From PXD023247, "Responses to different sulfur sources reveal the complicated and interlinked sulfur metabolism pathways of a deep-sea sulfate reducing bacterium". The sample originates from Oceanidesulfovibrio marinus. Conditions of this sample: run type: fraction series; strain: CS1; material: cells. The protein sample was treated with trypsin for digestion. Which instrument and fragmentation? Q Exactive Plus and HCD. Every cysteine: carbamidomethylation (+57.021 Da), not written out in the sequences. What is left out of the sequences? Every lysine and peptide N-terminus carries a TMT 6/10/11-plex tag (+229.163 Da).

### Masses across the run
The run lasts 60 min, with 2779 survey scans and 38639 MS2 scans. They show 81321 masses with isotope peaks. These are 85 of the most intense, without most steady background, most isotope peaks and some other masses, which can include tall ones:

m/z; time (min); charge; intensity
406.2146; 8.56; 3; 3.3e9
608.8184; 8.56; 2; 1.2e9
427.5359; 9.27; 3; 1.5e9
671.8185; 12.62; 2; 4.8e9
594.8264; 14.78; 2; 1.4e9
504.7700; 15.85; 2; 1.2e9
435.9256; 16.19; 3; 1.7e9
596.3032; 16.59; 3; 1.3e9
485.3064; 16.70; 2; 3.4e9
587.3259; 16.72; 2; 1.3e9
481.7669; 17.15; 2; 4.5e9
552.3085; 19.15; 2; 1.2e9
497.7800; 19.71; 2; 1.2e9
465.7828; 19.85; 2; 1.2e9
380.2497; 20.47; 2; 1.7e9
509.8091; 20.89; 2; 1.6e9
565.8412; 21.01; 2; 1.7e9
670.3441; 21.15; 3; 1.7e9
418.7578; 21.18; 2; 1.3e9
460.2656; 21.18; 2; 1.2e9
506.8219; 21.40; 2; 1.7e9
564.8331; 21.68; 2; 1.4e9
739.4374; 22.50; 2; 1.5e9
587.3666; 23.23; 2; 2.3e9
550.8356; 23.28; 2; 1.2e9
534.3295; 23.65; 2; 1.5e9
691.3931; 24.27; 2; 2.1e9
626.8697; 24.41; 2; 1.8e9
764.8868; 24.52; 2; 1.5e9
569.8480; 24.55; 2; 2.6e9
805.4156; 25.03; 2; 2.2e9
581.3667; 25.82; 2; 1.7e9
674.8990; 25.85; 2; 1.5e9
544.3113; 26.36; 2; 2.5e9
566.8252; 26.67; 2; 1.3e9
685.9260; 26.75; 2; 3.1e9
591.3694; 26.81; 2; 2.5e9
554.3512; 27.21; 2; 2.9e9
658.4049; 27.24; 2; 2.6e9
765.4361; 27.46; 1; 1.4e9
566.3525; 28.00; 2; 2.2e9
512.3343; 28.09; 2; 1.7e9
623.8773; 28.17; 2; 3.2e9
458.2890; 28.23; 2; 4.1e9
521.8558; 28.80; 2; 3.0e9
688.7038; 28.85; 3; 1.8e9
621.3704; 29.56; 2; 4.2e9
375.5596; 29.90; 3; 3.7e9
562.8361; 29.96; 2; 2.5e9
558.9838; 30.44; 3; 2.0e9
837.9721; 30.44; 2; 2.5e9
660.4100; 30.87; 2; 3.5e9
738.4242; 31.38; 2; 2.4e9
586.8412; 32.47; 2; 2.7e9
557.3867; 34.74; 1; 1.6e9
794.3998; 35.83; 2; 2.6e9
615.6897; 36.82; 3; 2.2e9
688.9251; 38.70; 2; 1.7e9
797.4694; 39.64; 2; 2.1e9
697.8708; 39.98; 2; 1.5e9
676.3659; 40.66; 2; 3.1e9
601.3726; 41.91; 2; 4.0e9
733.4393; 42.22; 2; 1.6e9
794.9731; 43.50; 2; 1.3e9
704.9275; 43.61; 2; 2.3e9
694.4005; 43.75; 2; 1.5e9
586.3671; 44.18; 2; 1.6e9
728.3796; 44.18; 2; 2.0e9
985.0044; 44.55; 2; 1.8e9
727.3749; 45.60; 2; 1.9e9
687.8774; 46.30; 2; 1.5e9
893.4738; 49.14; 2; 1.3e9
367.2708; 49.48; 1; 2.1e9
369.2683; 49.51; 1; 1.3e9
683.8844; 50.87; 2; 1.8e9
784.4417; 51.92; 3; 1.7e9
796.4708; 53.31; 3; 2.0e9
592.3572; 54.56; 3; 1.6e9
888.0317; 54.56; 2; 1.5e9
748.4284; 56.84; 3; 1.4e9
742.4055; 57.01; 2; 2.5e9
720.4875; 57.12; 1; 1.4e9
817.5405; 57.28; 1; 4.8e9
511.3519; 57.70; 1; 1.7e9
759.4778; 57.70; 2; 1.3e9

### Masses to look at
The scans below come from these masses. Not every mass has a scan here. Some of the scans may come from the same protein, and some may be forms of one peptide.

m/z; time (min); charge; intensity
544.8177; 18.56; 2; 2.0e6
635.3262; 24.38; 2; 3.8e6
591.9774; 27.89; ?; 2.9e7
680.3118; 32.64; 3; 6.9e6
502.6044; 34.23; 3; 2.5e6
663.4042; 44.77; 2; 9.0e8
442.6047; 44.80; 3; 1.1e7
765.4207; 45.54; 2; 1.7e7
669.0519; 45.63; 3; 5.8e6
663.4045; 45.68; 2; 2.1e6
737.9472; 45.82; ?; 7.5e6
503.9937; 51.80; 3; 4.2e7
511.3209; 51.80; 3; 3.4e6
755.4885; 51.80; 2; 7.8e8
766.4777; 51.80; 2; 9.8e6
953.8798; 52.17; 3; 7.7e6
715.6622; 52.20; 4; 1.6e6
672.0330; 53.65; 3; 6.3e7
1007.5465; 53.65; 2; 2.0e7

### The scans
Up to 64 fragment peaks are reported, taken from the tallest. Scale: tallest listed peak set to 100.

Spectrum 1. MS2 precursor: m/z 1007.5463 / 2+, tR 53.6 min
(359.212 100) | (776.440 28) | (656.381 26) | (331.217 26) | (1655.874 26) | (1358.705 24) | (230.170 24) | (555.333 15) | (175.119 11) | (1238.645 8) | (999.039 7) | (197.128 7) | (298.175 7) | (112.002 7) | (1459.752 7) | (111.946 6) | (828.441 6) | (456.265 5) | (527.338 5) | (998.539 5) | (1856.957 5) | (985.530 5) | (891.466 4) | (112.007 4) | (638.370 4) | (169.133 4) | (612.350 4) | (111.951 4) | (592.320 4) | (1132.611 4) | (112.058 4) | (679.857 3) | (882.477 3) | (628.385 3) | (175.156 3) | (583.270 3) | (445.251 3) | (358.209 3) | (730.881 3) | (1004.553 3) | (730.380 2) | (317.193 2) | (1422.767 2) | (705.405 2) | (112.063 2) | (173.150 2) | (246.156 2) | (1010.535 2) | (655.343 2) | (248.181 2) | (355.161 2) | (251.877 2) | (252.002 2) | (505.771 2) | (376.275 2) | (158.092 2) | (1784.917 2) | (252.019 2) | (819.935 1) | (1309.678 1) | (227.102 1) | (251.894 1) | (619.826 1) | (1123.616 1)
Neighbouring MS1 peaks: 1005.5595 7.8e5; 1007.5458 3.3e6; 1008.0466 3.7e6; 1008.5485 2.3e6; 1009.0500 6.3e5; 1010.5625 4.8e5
What each peak is: 158.092 (y1-NH3) | 169.133 (internal PV-CO) | 175.119 (y1) | 197.128 (internal PV) | 227.102 (internal PE) | 230.170 (whole tag) | 246.156 (y2) | 298.175 (internal PVT) | 317.193 (y3) | 331.217 (a1) | 355.161 (internal PEQ) | 359.212 (b1) | 445.251 (y4) | 456.265 (b2) | 527.338 (a3) | 555.333 (b3) | 583.270 (internal PEQLD) | 592.320 (y5) | 628.385 (a4) | 638.370 (b4-H2O) | 656.381 (b4) | 679.857 (y12++) | 705.405 (y6) | 730.380 (y13++) | 730.881 (y13++ isotope) | 776.440 (y7) | 819.935 (y15-NH3++) | 828.441 (y15++) | 882.477 (b6) | 891.466 (y8) | 998.539 (precursor-H2O++) | 999.039 (precursor-H2O++ isotope) | 1004.553 (y9) | 1010.535 (b7) | 1123.616 (b8) | 1132.611 (y10) | 1238.645 (b9) | 1309.678 (b10) | 1358.705 (y12) | 1422.767 (b11) | 1459.752 (y13) | 1655.874 (y15)
Peptide: EPVTPEQLDALFQAAR - firm, 99%
From: Nitroreductase domain-containing protein (DQK91_16410, A0A6P1ZDI9)

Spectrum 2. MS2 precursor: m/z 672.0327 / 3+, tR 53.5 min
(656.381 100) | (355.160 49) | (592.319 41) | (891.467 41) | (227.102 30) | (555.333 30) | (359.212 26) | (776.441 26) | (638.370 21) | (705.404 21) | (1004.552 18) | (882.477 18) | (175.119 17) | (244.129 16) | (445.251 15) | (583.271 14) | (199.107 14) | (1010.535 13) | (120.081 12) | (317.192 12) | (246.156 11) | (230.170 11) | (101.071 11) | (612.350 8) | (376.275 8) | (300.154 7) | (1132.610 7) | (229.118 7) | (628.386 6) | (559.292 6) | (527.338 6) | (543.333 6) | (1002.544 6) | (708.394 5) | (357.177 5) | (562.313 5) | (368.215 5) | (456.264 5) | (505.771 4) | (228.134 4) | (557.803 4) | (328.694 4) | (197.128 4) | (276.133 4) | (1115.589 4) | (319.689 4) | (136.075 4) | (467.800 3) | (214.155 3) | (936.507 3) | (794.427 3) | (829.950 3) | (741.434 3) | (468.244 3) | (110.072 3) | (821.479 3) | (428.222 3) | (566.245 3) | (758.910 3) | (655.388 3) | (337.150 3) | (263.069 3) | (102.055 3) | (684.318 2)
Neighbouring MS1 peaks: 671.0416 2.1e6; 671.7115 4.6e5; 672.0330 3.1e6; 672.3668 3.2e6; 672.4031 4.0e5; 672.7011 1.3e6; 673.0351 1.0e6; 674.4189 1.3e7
The same neutral mass as scan 1, at another charge and at about the same time. Recurring here: scan 1's y3, y4, y5, y6, y7, y8, y9 and y10.
What each peak is: 101.071 (imm Q) | 102.055 (imm E) | 120.081 (imm F) | 175.119 (y1) | 197.128 (internal PV) | 199.107 (internal TP) | 227.102 (internal PE) | 229.118 (internal LD) | 230.170 (whole tag) | 246.156 (y2) | 276.133 (internal FQ) | 300.154 (internal LDA) | 317.192 (y3) | 337.150 (internal PEQ-H2O) | 355.160 (internal PEQ) | 357.177 (internal QLD) | 359.212 (b1) | 428.222 (y4-NH3) | 445.251 (y4) | 456.264 (b2) | 468.244 (internal PEQL) | 527.338 (a3) | 555.333 (b3) | 557.803 (y10-H2O++) | 583.271 (internal PEQLD) | 592.319 (y5) | 628.386 (a4) | 638.370 (b4-H2O) | 656.381 (b4) | 705.404 (y6) | 776.441 (y7) | 882.477 (b6) | 891.467 (y8) | 1004.552 (y9) | 1010.535 (b7) | 1115.589 (y10-NH3) | 1132.610 (y10)
Peptide: EPVTPEQLDALFQAAR - firm, 99%
From: Nitroreductase domain-containing protein (DQK91_16410, A0A6P1ZDI9)

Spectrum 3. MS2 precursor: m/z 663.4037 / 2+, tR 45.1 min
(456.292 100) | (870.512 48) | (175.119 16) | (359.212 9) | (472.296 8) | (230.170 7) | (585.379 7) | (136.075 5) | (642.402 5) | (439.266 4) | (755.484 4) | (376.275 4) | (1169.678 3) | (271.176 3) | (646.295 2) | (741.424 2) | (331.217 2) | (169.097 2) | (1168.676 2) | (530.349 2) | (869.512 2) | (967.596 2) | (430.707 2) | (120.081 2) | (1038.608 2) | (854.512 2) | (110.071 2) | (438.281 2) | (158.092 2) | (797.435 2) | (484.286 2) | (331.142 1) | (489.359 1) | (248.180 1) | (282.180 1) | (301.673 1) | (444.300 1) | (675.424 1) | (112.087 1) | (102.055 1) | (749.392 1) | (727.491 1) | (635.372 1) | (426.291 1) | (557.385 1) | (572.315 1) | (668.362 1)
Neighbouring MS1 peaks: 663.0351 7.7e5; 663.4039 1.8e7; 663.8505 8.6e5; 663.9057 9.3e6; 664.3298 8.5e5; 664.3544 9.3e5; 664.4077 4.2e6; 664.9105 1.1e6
What each peak is: 102.055 (imm E) | 112.087 (imm R-NH3) | 158.092 (y1-NH3) | 169.097 (internal PA) | 175.119 (y1) | 230.170 (whole tag) | 271.176 (y2-NH3) | 282.180 (internal PAL) | 331.217 (a1) | 359.212 (b1) | 438.281 (y4-H2O) | 439.266 (y4-NH3) | 444.300 (a2) | 456.292 (y4) | 472.296 (b2) | 557.385 (a3) | 585.379 (b3) | 642.402 (b4) | 727.491 (a5) | 741.424 (y7) | 755.484 (b5) | 854.512 (y8) | 870.512 (b6) | 967.596 (y9) | 1038.608 (b8)
Peptide: ELLGIDPALR - firm, 99%
From: Nitroreductase domain-containing protein (DQK91_16410, A0A6P1ZDI9)

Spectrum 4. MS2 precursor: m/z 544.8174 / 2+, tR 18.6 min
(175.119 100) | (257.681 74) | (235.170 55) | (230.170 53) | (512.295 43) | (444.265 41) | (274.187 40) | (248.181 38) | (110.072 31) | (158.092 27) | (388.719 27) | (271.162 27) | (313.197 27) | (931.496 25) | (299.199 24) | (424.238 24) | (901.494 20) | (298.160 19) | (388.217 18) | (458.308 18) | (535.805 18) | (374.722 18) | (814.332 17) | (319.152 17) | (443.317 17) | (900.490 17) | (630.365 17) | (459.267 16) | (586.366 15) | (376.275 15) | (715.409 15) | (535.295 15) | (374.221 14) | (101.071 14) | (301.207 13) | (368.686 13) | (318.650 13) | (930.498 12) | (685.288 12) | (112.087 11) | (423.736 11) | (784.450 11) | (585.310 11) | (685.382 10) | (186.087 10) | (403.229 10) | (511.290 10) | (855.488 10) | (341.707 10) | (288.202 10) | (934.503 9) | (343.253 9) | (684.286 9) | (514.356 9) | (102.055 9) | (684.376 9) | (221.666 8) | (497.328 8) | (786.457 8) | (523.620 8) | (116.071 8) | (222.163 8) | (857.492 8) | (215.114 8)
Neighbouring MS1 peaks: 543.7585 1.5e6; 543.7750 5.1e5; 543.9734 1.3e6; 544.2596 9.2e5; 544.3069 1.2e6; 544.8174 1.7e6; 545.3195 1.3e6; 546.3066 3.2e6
What each peak is: 102.055 (imm E) | 112.087 (imm R-NH3) | 158.092 (y1-NH3) | 175.119 (y1) | 215.114 (y2-NH3) | 230.170 (whole tag) | 301.207 (b1) | 459.267 (y5) | 535.805 (precursor-H2O++) | 630.365 (b4) | 786.457 (b6) | 857.492 (b7)
Peptide: ALSEVGAGR - firm, 99%
From: Diadenylate cyclase (dacA, A0A6P1ZIA3)

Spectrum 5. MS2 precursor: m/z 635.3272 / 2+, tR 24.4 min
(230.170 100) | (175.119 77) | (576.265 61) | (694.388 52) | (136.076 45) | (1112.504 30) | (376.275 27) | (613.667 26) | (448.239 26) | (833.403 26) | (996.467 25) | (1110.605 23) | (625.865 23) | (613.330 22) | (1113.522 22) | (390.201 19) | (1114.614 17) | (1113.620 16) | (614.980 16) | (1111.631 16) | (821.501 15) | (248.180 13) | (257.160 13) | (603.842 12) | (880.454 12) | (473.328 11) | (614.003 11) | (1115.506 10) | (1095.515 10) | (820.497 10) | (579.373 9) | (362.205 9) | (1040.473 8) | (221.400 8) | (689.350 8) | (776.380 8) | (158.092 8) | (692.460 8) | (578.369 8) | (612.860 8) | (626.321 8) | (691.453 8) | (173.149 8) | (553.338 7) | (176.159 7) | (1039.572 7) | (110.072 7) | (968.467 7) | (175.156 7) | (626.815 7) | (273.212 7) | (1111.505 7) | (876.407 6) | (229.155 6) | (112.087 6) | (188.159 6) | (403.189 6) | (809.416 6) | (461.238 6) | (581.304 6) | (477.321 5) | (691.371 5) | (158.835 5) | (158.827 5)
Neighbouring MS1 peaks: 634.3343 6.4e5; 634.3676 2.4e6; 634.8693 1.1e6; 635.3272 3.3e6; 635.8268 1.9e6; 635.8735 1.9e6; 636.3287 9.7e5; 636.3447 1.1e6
What each peak is: 112.087 (imm R-NH3) | 136.076 (imm Y) | 158.092 (y1-NH3) | 175.119 (y1) | 230.170 (whole tag) | 257.160 (y2-NH3) | 362.205 (a1) | 390.201 (b1) | 461.238 (b2) | 576.265 (b3) | 581.304 (y5) | 626.321 (precursor-H2O++) | 626.815 (precursor-NH3++) | 689.350 (b4) | 694.388 (y6) | 776.380 (b5) | 809.416 (y7) | 833.403 (b6) | 880.454 (y8) | 968.467 (a7) | 996.467 (b7)
Peptide: CADISGYVR - firm, 99%
From: Nitroreductase domain-containing protein (DQK91_16410, A0A6P1ZDI9)

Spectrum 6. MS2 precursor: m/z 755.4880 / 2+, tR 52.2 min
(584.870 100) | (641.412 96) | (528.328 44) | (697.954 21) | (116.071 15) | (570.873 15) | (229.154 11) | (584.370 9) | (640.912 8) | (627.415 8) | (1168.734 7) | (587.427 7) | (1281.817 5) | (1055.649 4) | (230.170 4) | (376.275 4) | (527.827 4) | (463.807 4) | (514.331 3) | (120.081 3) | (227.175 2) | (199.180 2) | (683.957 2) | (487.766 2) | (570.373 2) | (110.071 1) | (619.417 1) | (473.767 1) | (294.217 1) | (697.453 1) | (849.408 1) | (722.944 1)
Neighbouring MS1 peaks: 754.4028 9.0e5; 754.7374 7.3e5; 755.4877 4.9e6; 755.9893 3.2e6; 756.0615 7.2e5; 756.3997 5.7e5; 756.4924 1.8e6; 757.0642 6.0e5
What each peak is: 116.071 (y1) | 199.180 (internal II-CO) | 227.175 (internal II) | 229.154 (y2) | 230.170 (whole tag) | 463.807 (b4++) | 528.328 (b5++) | 584.370 (y5) | 584.870 (b6++) | 587.427 (b1) | 641.412 (b7++) | 697.954 (b8++) | 1055.649 (b5) | 1168.734 (b6) | 1281.817 (b7)
Peptide: KPLEEIILP - firm, 99%
From: Nitroreductase domain-containing protein (DQK91_16410, A0A6P1ZDI9)

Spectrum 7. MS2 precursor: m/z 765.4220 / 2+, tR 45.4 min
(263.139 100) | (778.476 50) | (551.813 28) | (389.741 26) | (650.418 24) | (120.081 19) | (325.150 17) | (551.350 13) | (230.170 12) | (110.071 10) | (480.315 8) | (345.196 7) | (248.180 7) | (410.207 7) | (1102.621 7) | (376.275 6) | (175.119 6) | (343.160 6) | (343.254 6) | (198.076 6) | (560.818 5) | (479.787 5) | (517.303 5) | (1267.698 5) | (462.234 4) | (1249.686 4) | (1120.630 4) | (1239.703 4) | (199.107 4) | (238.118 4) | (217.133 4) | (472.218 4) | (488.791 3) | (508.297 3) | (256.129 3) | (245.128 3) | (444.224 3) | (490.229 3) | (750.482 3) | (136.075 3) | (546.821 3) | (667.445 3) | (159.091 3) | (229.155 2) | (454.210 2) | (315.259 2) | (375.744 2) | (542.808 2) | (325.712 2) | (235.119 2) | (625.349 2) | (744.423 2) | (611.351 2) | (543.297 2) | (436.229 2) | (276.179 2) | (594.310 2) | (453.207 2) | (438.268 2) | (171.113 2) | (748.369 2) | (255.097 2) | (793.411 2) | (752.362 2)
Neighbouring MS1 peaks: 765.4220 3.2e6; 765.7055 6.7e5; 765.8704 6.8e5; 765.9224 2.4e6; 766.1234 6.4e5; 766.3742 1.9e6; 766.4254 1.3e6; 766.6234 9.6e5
What each peak is: 110.071 (imm H) | 120.081 (imm F) | 171.113 (internal AV) | 199.107 (internal PT) | 230.170 (whole tag) | 238.118 (internal PTG-H2O) | 245.128 (y2-H2O) | 256.129 (internal PTG) | 263.139 (y2) | 315.259 (a1) | 343.160 (internal PTGS) | 343.254 (b1) | 410.207 (y3) | 436.229 (internal HAVQ) | 438.268 (b6++) | 479.787 (b7-H2O++) | 480.315 (b2) | 488.791 (b7++) | 490.229 (internal PTGSF) | 508.297 (b8-H2O++) | 517.303 (b8++) | 551.350 (b3) | 551.813 (b9-H2O++) | 560.818 (b9++) | 625.349 (b10-H2O++) | 650.418 (b4) | 750.482 (a5) | 752.362 (y7) | 778.476 (b5) | 1102.621 (b9-H2O) | 1120.630 (b9) | 1239.703 (a10) | 1249.686 (b10-H2O) | 1267.698 (b10)
Peptide: IHAVQPTGSFPF - firm, 99%
From: PLP-dependent lyase/thiolase (E8L03_10565, A0ABX6NIB1)

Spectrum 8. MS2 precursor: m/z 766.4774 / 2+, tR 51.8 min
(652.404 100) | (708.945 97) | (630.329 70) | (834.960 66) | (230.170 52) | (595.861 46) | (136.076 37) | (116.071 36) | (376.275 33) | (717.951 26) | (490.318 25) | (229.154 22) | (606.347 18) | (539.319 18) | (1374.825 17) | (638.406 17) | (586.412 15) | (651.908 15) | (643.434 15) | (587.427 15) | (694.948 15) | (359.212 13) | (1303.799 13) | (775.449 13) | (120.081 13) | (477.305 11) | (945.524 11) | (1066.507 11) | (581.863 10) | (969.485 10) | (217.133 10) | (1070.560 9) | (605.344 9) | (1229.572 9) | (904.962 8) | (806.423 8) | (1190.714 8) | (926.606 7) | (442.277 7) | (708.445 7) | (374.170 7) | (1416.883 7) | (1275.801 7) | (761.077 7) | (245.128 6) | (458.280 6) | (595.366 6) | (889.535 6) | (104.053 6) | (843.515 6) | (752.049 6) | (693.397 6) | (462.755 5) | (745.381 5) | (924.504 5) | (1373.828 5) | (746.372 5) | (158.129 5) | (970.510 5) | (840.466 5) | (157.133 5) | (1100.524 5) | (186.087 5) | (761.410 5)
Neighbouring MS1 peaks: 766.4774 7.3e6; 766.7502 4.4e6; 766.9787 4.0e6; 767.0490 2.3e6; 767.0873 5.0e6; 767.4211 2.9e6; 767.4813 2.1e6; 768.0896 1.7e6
Compared with scan 6, the neutral mass is about 21.98 Da heavier. Shared peaks include that scan's b1, y1 and y2. Shifted by that mass, divided by the ion's charge: that scan's b5++ to 539.319, b6 to 1190.714, b6++ to 595.861, b7 to 1303.799, b7++ to 652.404.
What each peak is: 116.071 (y1) | 229.154 (y2) | 230.170 (whole tag) | 539.319 (b5++) | 587.427 (b1) | 595.861 (b6++) | 606.347 (y5) | 652.404 (b7++) | 708.945 (b8++) | 926.606 (b4) | 945.524 (y8) | 1190.714 (b6) | 1275.801 (a7) | 1303.799 (b7) | 1416.883 (b8)
Peptide: KPLEEIILP and a sodium ion in place of a proton (+21.982 Da), position not fixed by the fragments - good, 90%
From: Nitroreductase domain-containing protein (DQK91_16410, A0A6P1ZDI9)

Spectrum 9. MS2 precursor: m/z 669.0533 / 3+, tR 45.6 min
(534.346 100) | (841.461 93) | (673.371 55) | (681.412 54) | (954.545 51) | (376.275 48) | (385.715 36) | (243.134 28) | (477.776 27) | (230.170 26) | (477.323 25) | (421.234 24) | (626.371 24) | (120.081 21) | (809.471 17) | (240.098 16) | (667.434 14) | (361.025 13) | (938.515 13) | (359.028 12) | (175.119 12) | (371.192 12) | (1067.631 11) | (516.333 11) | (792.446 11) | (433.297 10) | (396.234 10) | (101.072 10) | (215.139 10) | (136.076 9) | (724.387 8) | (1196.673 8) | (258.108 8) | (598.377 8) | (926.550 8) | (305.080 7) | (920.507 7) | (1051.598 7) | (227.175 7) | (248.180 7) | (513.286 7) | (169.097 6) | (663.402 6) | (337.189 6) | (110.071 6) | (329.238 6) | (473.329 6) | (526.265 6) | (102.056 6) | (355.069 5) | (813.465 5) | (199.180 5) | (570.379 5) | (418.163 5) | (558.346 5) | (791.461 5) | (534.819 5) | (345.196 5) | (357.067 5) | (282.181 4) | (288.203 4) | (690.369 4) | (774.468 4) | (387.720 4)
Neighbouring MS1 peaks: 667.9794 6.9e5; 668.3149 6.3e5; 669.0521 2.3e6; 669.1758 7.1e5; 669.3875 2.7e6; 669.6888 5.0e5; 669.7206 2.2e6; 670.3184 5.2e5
What each peak is: 101.072 (imm Q) | 102.056 (imm E) | 120.081 (imm F) | 169.097 (internal PA) | 199.180 (internal IL-CO) | 215.139 (internal LE-CO) | 227.175 (internal IL) | 230.170 (whole tag) | 240.098 (internal EQ-H2O) | 243.134 (internal LE) | 258.108 (internal EQ) | 282.181 (internal PAI) | 329.238 (b1) | 371.192 (internal LEQ) | 376.275 (y1) | 396.234 (y5-H2O++) | 477.323 (y2) | 516.333 (y3-H2O) | 534.346 (y3) | 558.346 (b3) | 663.402 (y4-H2O) | 673.371 (b4) | 681.412 (y4) | 791.461 (y5-H2O) | 792.446 (y5-NH3) | 809.471 (y5) | 813.465 (a6) | 841.461 (b6) | 920.507 (y6-H2O) | 926.550 (a7) | 938.515 (y6) | 954.545 (b7) | 1051.598 (y7) | 1067.631 (b8) | 1196.673 (b9)
Peptide: VTQDPAILEQFGTK - firm, 99%
From: Nitroreductase domain-containing protein (DQK91_16410, A0A6P1ZDI9)

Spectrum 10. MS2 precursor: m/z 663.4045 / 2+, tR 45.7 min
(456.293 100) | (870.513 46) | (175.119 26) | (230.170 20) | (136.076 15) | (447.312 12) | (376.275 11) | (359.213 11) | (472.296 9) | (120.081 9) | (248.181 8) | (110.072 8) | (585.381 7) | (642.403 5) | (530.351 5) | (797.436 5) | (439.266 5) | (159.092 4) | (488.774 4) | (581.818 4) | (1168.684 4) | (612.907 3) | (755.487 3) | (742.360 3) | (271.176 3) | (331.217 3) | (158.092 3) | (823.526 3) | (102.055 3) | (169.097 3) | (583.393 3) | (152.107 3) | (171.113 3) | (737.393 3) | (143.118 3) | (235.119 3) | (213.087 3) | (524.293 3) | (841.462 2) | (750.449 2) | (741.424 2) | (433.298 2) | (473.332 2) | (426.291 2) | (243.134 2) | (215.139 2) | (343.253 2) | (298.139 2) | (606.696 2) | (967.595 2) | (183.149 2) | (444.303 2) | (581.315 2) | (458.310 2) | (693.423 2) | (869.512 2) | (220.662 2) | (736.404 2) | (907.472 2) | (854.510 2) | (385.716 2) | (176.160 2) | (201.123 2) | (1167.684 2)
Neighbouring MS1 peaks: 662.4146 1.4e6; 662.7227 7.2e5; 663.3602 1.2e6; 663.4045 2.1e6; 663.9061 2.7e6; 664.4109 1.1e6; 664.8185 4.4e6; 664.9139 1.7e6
The same precursor as scan 3. Recurring here: that scan's b4, b5, b6, y1, y4, y7, y8 and y9.
What each peak is: 102.055 (imm E) | 143.118 (internal LG-CO) | 158.092 (y1-NH3) | 169.097 (internal PA) | 171.113 (internal LG) | 175.119 (y1) | 213.087 (internal DP) | 230.170 (whole tag) | 271.176 (y2-NH3) | 331.217 (a1) | 359.213 (b1) | 439.266 (y4-NH3) | 444.303 (a2) | 456.293 (y4) | 472.296 (b2) | 585.381 (b3) | 642.403 (b4) | 741.424 (y7) | 755.487 (b5) | 854.510 (y8) | 870.513 (b6) | 967.595 (y9)
Peptide: ELLGIDPALR - firm, 99%
From: Nitroreductase domain-containing protein (DQK91_16410, A0A6P1ZDI9)

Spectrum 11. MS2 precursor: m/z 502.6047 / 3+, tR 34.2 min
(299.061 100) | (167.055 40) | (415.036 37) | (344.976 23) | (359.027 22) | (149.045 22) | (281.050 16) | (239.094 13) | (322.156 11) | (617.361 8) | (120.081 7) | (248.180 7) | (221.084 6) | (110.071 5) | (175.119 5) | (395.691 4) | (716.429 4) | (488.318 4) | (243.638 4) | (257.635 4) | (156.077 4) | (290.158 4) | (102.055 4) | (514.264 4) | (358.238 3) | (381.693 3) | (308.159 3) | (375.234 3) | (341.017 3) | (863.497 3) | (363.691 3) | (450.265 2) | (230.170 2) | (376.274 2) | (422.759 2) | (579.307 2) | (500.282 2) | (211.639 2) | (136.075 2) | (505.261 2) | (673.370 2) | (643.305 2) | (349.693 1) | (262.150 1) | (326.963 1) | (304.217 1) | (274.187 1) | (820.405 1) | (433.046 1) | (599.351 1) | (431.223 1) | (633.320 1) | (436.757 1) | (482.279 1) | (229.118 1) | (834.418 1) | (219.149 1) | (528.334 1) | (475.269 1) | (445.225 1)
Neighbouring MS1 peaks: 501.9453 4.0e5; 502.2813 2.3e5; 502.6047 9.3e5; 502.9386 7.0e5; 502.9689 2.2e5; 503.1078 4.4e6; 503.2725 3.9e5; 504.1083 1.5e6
What each peak is: 102.055 (imm E) | 110.071 (imm H) | 120.081 (imm F) | 175.119 (y1) | 230.170 (whole tag) | 257.635 (b2++) | 262.150 (y2) | 322.156 (b3++) | 375.234 (y3) | 395.691 (b4++) | 445.225 (b5++) | 450.265 (b2-CH4SO) | 488.318 (y4) | 514.264 (b2) | 579.307 (b3-CH4SO) | 599.351 (y5-H2O) | 617.361 (y5) | 643.305 (b3) | 716.429 (y6) | 863.497 (y7)
Peptide: M(ox)HEFVELLSR - firm, 99%
From: Serine hydroxymethyltransferase (glyA, A0ABX6NLR3)

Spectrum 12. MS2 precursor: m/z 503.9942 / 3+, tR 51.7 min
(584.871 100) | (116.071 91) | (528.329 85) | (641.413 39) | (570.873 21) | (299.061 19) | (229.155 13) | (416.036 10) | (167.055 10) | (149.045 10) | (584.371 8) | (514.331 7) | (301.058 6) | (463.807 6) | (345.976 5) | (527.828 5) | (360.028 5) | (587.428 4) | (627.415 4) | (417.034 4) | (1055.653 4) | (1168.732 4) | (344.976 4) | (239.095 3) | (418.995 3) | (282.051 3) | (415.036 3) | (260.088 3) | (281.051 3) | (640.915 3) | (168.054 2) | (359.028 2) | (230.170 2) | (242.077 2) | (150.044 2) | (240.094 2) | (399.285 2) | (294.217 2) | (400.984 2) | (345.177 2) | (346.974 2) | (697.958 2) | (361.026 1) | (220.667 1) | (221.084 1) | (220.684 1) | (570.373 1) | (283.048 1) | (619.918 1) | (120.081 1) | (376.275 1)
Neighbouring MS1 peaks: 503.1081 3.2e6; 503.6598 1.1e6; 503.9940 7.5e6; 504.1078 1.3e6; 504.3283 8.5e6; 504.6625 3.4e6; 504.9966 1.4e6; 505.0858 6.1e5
The same neutral mass as scan 6, in a different charge state and at about the same time. The peaks in common include scan 6's b5++, b6, b6++, b7++, b8++, y1, y2 and y5.
What each peak is: 116.071 (y1) | 229.155 (y2) | 230.170 (whole tag) | 294.217 (b1++) | 399.285 (b3++) | 463.807 (b4++) | 528.329 (b5++) | 584.371 (y5) | 584.871 (b6++) | 587.428 (b1) | 641.413 (b7++) | 697.958 (b8++) | 1055.653 (b5) | 1168.732 (b6)
Peptide: KPLEEIILP - firm, 99%
From: Nitroreductase domain-containing protein (DQK91_16410, A0A6P1ZDI9)

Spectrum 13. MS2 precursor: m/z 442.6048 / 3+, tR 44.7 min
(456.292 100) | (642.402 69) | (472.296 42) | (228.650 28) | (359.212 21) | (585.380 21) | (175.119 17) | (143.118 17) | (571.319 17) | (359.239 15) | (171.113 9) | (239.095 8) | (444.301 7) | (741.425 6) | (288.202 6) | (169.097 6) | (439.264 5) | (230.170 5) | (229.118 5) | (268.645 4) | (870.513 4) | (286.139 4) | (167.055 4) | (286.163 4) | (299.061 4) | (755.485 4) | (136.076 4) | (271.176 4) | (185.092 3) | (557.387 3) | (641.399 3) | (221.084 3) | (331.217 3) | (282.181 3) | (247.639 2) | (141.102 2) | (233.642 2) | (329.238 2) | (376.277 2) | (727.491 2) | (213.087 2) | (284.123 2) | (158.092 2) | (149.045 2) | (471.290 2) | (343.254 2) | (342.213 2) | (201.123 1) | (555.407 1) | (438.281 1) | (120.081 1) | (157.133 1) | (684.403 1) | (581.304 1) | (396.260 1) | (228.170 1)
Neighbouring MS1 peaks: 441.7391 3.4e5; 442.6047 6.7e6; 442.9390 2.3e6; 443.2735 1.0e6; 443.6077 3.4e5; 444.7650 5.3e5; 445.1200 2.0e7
The same neutral mass as scan 3, in a different charge state and at about the same time. Recurring here: that scan's b2, b3, b4, b5, b6, y1, y4 and y7.
What each peak is: 141.102 (internal PA-CO) | 143.118 (internal LG-CO) | 158.092 (y1-NH3) | 169.097 (internal PA) | 171.113 (internal LG) | 175.119 (y1) | 185.092 (internal DP-CO) | 201.123 (internal ID-CO) | 213.087 (internal DP) | 228.650 (y4++) | 229.118 (internal ID) | 230.170 (whole tag) | 271.176 (y2-NH3) | 282.181 (internal PAL) | 284.123 (internal DPA) | 286.139 (internal GID) | 286.163 (y5++) | 288.202 (y2) | 331.217 (a1) | 342.213 (y3-NH3) | 359.212 (b1) | 359.239 (y3) | 438.281 (y4-H2O) | 439.264 (y4-NH3) | 444.301 (a2) | 456.292 (y4) | 472.296 (b2) | 557.387 (a3) | 571.319 (y5) | 585.380 (b3) | 642.402 (b4) | 684.403 (y6) | 727.491 (a5) | 741.425 (y7) | 755.485 (b5) | 870.513 (b6)
Peptide: ELLGIDPALR - firm, 99%
From: Nitroreductase domain-containing protein (DQK91_16410, A0A6P1ZDI9)

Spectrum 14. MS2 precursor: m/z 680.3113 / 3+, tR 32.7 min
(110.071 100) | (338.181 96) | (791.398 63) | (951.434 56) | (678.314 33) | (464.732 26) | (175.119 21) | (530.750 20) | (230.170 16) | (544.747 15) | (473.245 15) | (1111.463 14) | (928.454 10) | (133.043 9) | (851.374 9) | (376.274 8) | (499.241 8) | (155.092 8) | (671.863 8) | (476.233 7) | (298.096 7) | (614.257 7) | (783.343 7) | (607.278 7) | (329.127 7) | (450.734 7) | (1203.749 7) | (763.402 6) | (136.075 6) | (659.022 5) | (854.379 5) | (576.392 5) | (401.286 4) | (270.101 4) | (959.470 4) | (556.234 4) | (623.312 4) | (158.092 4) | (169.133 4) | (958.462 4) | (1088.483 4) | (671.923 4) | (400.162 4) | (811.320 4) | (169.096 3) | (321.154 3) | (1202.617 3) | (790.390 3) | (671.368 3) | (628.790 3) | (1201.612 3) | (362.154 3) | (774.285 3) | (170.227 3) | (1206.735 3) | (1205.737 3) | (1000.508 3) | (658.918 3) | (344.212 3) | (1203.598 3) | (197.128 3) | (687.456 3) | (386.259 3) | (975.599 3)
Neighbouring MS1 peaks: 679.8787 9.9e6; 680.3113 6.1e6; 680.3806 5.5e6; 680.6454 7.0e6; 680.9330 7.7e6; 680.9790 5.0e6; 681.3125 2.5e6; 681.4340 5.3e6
What each peak is: 110.071 (imm H) | 133.043 (imm C(cam)) | 136.075 (imm Y) | 158.092 (y1-NH3) | 169.096 (internal PA) | 175.119 (y1) | 230.170 (whole tag) | 270.101 (internal HC-CO) | 298.096 (internal HC) | 321.154 (y2-NH3) | 329.127 (internal CPA) | 338.181 (y2) | 400.162 (internal PACA) | 464.732 (b6++) | 476.233 (b2) | 544.747 (b7++) | 556.234 (y9++) | 607.278 (b3) | 614.257 (internal PACAVD) | 623.312 (y5) | 628.790 (b9++) | 678.314 (b4) | 763.402 (a5) | 783.343 (y6) | 791.398 (b5) | 851.374 (b13++) | 854.379 (y7) | 928.454 (b6) | 951.434 (y8) | 1088.483 (b7) | 1111.463 (y9)
Peptide: MDMALHCPACAVDYR - firm, 99%
From: PLP-dependent lyase/thiolase (E8L03_10565, A0ABX6NIB1)

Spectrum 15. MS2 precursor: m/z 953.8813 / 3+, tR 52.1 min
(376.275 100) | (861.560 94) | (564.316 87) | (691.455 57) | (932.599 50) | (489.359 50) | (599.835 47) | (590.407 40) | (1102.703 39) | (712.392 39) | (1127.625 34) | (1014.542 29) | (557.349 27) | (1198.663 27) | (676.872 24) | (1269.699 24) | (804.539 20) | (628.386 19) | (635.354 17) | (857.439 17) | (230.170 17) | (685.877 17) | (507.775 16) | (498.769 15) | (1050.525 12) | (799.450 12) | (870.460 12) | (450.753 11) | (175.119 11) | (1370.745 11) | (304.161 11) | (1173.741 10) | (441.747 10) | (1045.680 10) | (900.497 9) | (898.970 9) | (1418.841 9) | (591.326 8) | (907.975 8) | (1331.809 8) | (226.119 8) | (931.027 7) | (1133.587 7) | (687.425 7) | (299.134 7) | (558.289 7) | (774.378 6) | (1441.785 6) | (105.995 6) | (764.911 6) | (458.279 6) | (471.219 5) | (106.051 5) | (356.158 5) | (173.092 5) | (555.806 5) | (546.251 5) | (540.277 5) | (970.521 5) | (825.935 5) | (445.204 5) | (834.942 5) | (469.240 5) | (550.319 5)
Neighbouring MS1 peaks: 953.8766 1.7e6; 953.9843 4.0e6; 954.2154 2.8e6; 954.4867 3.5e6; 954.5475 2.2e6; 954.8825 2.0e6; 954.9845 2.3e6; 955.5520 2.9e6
What each peak is: 173.092 (internal AT) | 230.170 (whole tag) | 376.275 (y1) | 458.279 (b2) | 489.359 (y2) | 557.349 (b3) | 590.407 (y3) | 628.386 (b4) | 691.455 (y4) | 799.450 (b6) | 804.539 (y5) | 861.560 (y6) | 900.497 (b7) | 932.599 (y7) | 1014.542 (b8) | 1045.680 (y8) | 1102.703 (y9) | 1127.625 (b9) | 1173.741 (y10) | 1198.663 (b10) | 1269.699 (b11) | 1331.809 (y12) | 1370.745 (b12) | 1418.841 (y13) | 1441.785 (b13)
Peptide: DLVAGNTNIAATASGTAGLAGLTTLK - firm, 99%
From: PLP-dependent lyase/thiolase (E8L03_10565, A0ABX6NIB1)

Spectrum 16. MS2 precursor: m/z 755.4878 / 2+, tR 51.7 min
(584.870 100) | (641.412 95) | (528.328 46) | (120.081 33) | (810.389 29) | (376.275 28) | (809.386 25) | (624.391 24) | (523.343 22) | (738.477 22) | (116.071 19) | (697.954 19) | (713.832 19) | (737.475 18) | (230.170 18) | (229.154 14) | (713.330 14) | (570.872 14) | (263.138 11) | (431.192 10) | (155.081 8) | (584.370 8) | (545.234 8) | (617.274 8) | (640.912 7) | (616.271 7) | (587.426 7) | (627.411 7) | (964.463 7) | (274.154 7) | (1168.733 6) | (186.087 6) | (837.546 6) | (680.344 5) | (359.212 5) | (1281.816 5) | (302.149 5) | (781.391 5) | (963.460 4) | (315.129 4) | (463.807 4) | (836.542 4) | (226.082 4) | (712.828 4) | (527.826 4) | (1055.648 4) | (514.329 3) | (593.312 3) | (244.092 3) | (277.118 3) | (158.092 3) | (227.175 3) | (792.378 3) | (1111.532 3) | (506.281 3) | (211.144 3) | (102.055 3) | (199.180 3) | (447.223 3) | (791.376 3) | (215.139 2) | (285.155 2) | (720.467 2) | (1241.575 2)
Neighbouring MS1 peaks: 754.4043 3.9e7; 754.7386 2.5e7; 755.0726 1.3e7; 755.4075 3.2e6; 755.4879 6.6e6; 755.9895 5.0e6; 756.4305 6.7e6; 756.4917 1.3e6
The same neutral mass as scan 12, in a different charge state and at about the same time. The peaks in common include that scan's b5++, b6, b6++, b7++, b8++, y1, y2 and y5.
What each peak is: 102.055 (imm E) | 116.071 (y1) | 199.180 (internal II-CO) | 211.144 (y2-H2O) | 227.175 (internal II) | 229.154 (y2) | 230.170 (whole tag) | 463.807 (b4++) | 528.328 (b5++) | 584.370 (y5) | 584.870 (b6++) | 587.426 (b1) | 641.412 (b7++) | 697.954 (b8++) | 1055.648 (b5) | 1168.733 (b6) | 1281.816 (b7)
Peptide: KPLEEIILP - firm, 98%
From: Nitroreductase domain-containing protein (DQK91_16410, A0A6P1ZDI9)
Likely co-fragmented peptide: EFSSEPGFENAVLTFK, 3+, precursor 754.07. Ions: 376.275 (y1) | 506.281 (b2) | 523.343 (y2) | 593.312 (b3) | 624.391 (y3) | 680.344 (b4) | 737.475 (y4) | 809.386 (b5) | 836.542 (y5) | 963.460 (b7)

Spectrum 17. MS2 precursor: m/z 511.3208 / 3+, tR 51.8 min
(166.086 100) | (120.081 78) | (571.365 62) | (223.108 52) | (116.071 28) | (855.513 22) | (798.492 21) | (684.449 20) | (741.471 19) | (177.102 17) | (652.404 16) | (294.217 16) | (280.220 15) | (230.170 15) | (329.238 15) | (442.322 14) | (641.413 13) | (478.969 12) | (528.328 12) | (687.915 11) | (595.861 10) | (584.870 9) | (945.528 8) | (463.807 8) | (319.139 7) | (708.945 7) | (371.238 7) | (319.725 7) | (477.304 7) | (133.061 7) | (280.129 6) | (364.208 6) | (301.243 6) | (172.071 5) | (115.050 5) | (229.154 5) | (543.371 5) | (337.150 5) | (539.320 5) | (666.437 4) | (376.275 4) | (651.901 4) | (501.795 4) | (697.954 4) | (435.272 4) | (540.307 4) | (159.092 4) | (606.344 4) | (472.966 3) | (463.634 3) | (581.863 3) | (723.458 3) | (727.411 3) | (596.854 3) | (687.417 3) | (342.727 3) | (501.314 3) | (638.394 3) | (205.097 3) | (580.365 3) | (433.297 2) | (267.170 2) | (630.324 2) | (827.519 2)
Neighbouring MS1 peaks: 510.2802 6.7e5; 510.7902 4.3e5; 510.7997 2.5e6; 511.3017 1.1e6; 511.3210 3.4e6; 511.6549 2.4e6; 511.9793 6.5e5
What each peak is: 116.071 (y1) | 229.154 (y2) | 230.170 (whole tag) | 294.217 (b1++) | 463.807 (b4++) | 539.320 (b5++) | 595.861 (b6++) | 606.344 (y5) | 652.404 (b7++) | 708.945 (b8++) | 945.528 (y8)
Peptide: KPLEEIILP with a sodium ion in place of a proton (+21.982 Da) (unlocalised) - tentative, 40%
From: Nitroreductase domain-containing protein (DQK91_16410, A0A6P1ZDI9), if the peptide is right

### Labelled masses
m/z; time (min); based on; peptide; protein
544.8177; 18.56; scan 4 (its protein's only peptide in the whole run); ALSEVGAGR; dacA (rests on one peptide)
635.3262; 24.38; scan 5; CADISGYVR; Nitroreductase domain-containing protein (A0A6P1ZDI9)
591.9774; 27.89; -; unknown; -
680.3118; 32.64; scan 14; MDMALHCPACAVDYR; PLP-dependent lyase/thiolase (A0ABX6NIB1)
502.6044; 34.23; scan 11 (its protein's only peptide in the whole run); M(ox)HEFVELLSR; glyA (rests on one peptide)
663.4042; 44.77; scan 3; ELLGIDPALR; Nitroreductase domain-containing protein (A0A6P1ZDI9)
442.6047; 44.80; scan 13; ELLGIDPALR; Nitroreductase domain-containing protein (A0A6P1ZDI9)
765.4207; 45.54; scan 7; IHAVQPTGSFPF; PLP-dependent lyase/thiolase (A0ABX6NIB1)
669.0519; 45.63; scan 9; VTQDPAILEQFGTK; Nitroreductase domain-containing protein (A0A6P1ZDI9)
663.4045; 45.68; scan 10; ELLGIDPALR; Nitroreductase domain-containing protein (A0A6P1ZDI9)
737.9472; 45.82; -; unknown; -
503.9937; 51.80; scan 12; KPLEEIILP; Nitroreductase domain-containing protein (A0A6P1ZDI9)
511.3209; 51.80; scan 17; KPLEEIILP and a sodium ion in place of a proton (+21.982 Da), position not fixed by the fragments (only a guess); Nitroreductase domain-containing protein (A0A6P1ZDI9), if the peptide is right
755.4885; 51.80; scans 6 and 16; KPLEEIILP; Nitroreductase domain-containing protein (A0A6P1ZDI9)
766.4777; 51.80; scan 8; KPLEEIILP and a sodium ion in place of a proton (+21.982 Da), position not fixed by the fragments; Nitroreductase domain-containing protein (A0A6P1ZDI9)
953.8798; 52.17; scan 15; DLVAGNTNIAATASGTAGLAGLTTLK; PLP-dependent lyase/thiolase (A0ABX6NIB1)
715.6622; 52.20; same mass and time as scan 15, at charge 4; DLVAGNTNIAATASGTAGLAGLTTLK; PLP-dependent lyase/thiolase (A0ABX6NIB1)
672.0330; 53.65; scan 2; EPVTPEQLDALFQAAR; Nitroreductase domain-containing protein (A0A6P1ZDI9)
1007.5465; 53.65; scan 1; EPVTPEQLDALFQAAR; Nitroreductase domain-containing protein (A0A6P1ZDI9)

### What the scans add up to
- Scans 1, 2, 3, 5, 6, 8, 9, 10, 12, 13 and 16: 5 peptides of Nitroreductase domain-containing protein (DQK91_16410, A0A6P1ZDI9). These scans cover residues 24-39, 54-67, 86-94, 171-180 and 201-209 of its 209 residues. Scan 17 may belong here too.
- Scans 7, 14 and 15: 3 peptides of PLP-dependent lyase/thiolase (E8L03_10565, A0ABX6NIB1). These scans cover residues 1-15, 300-311 and 439-464 of its 490 residues.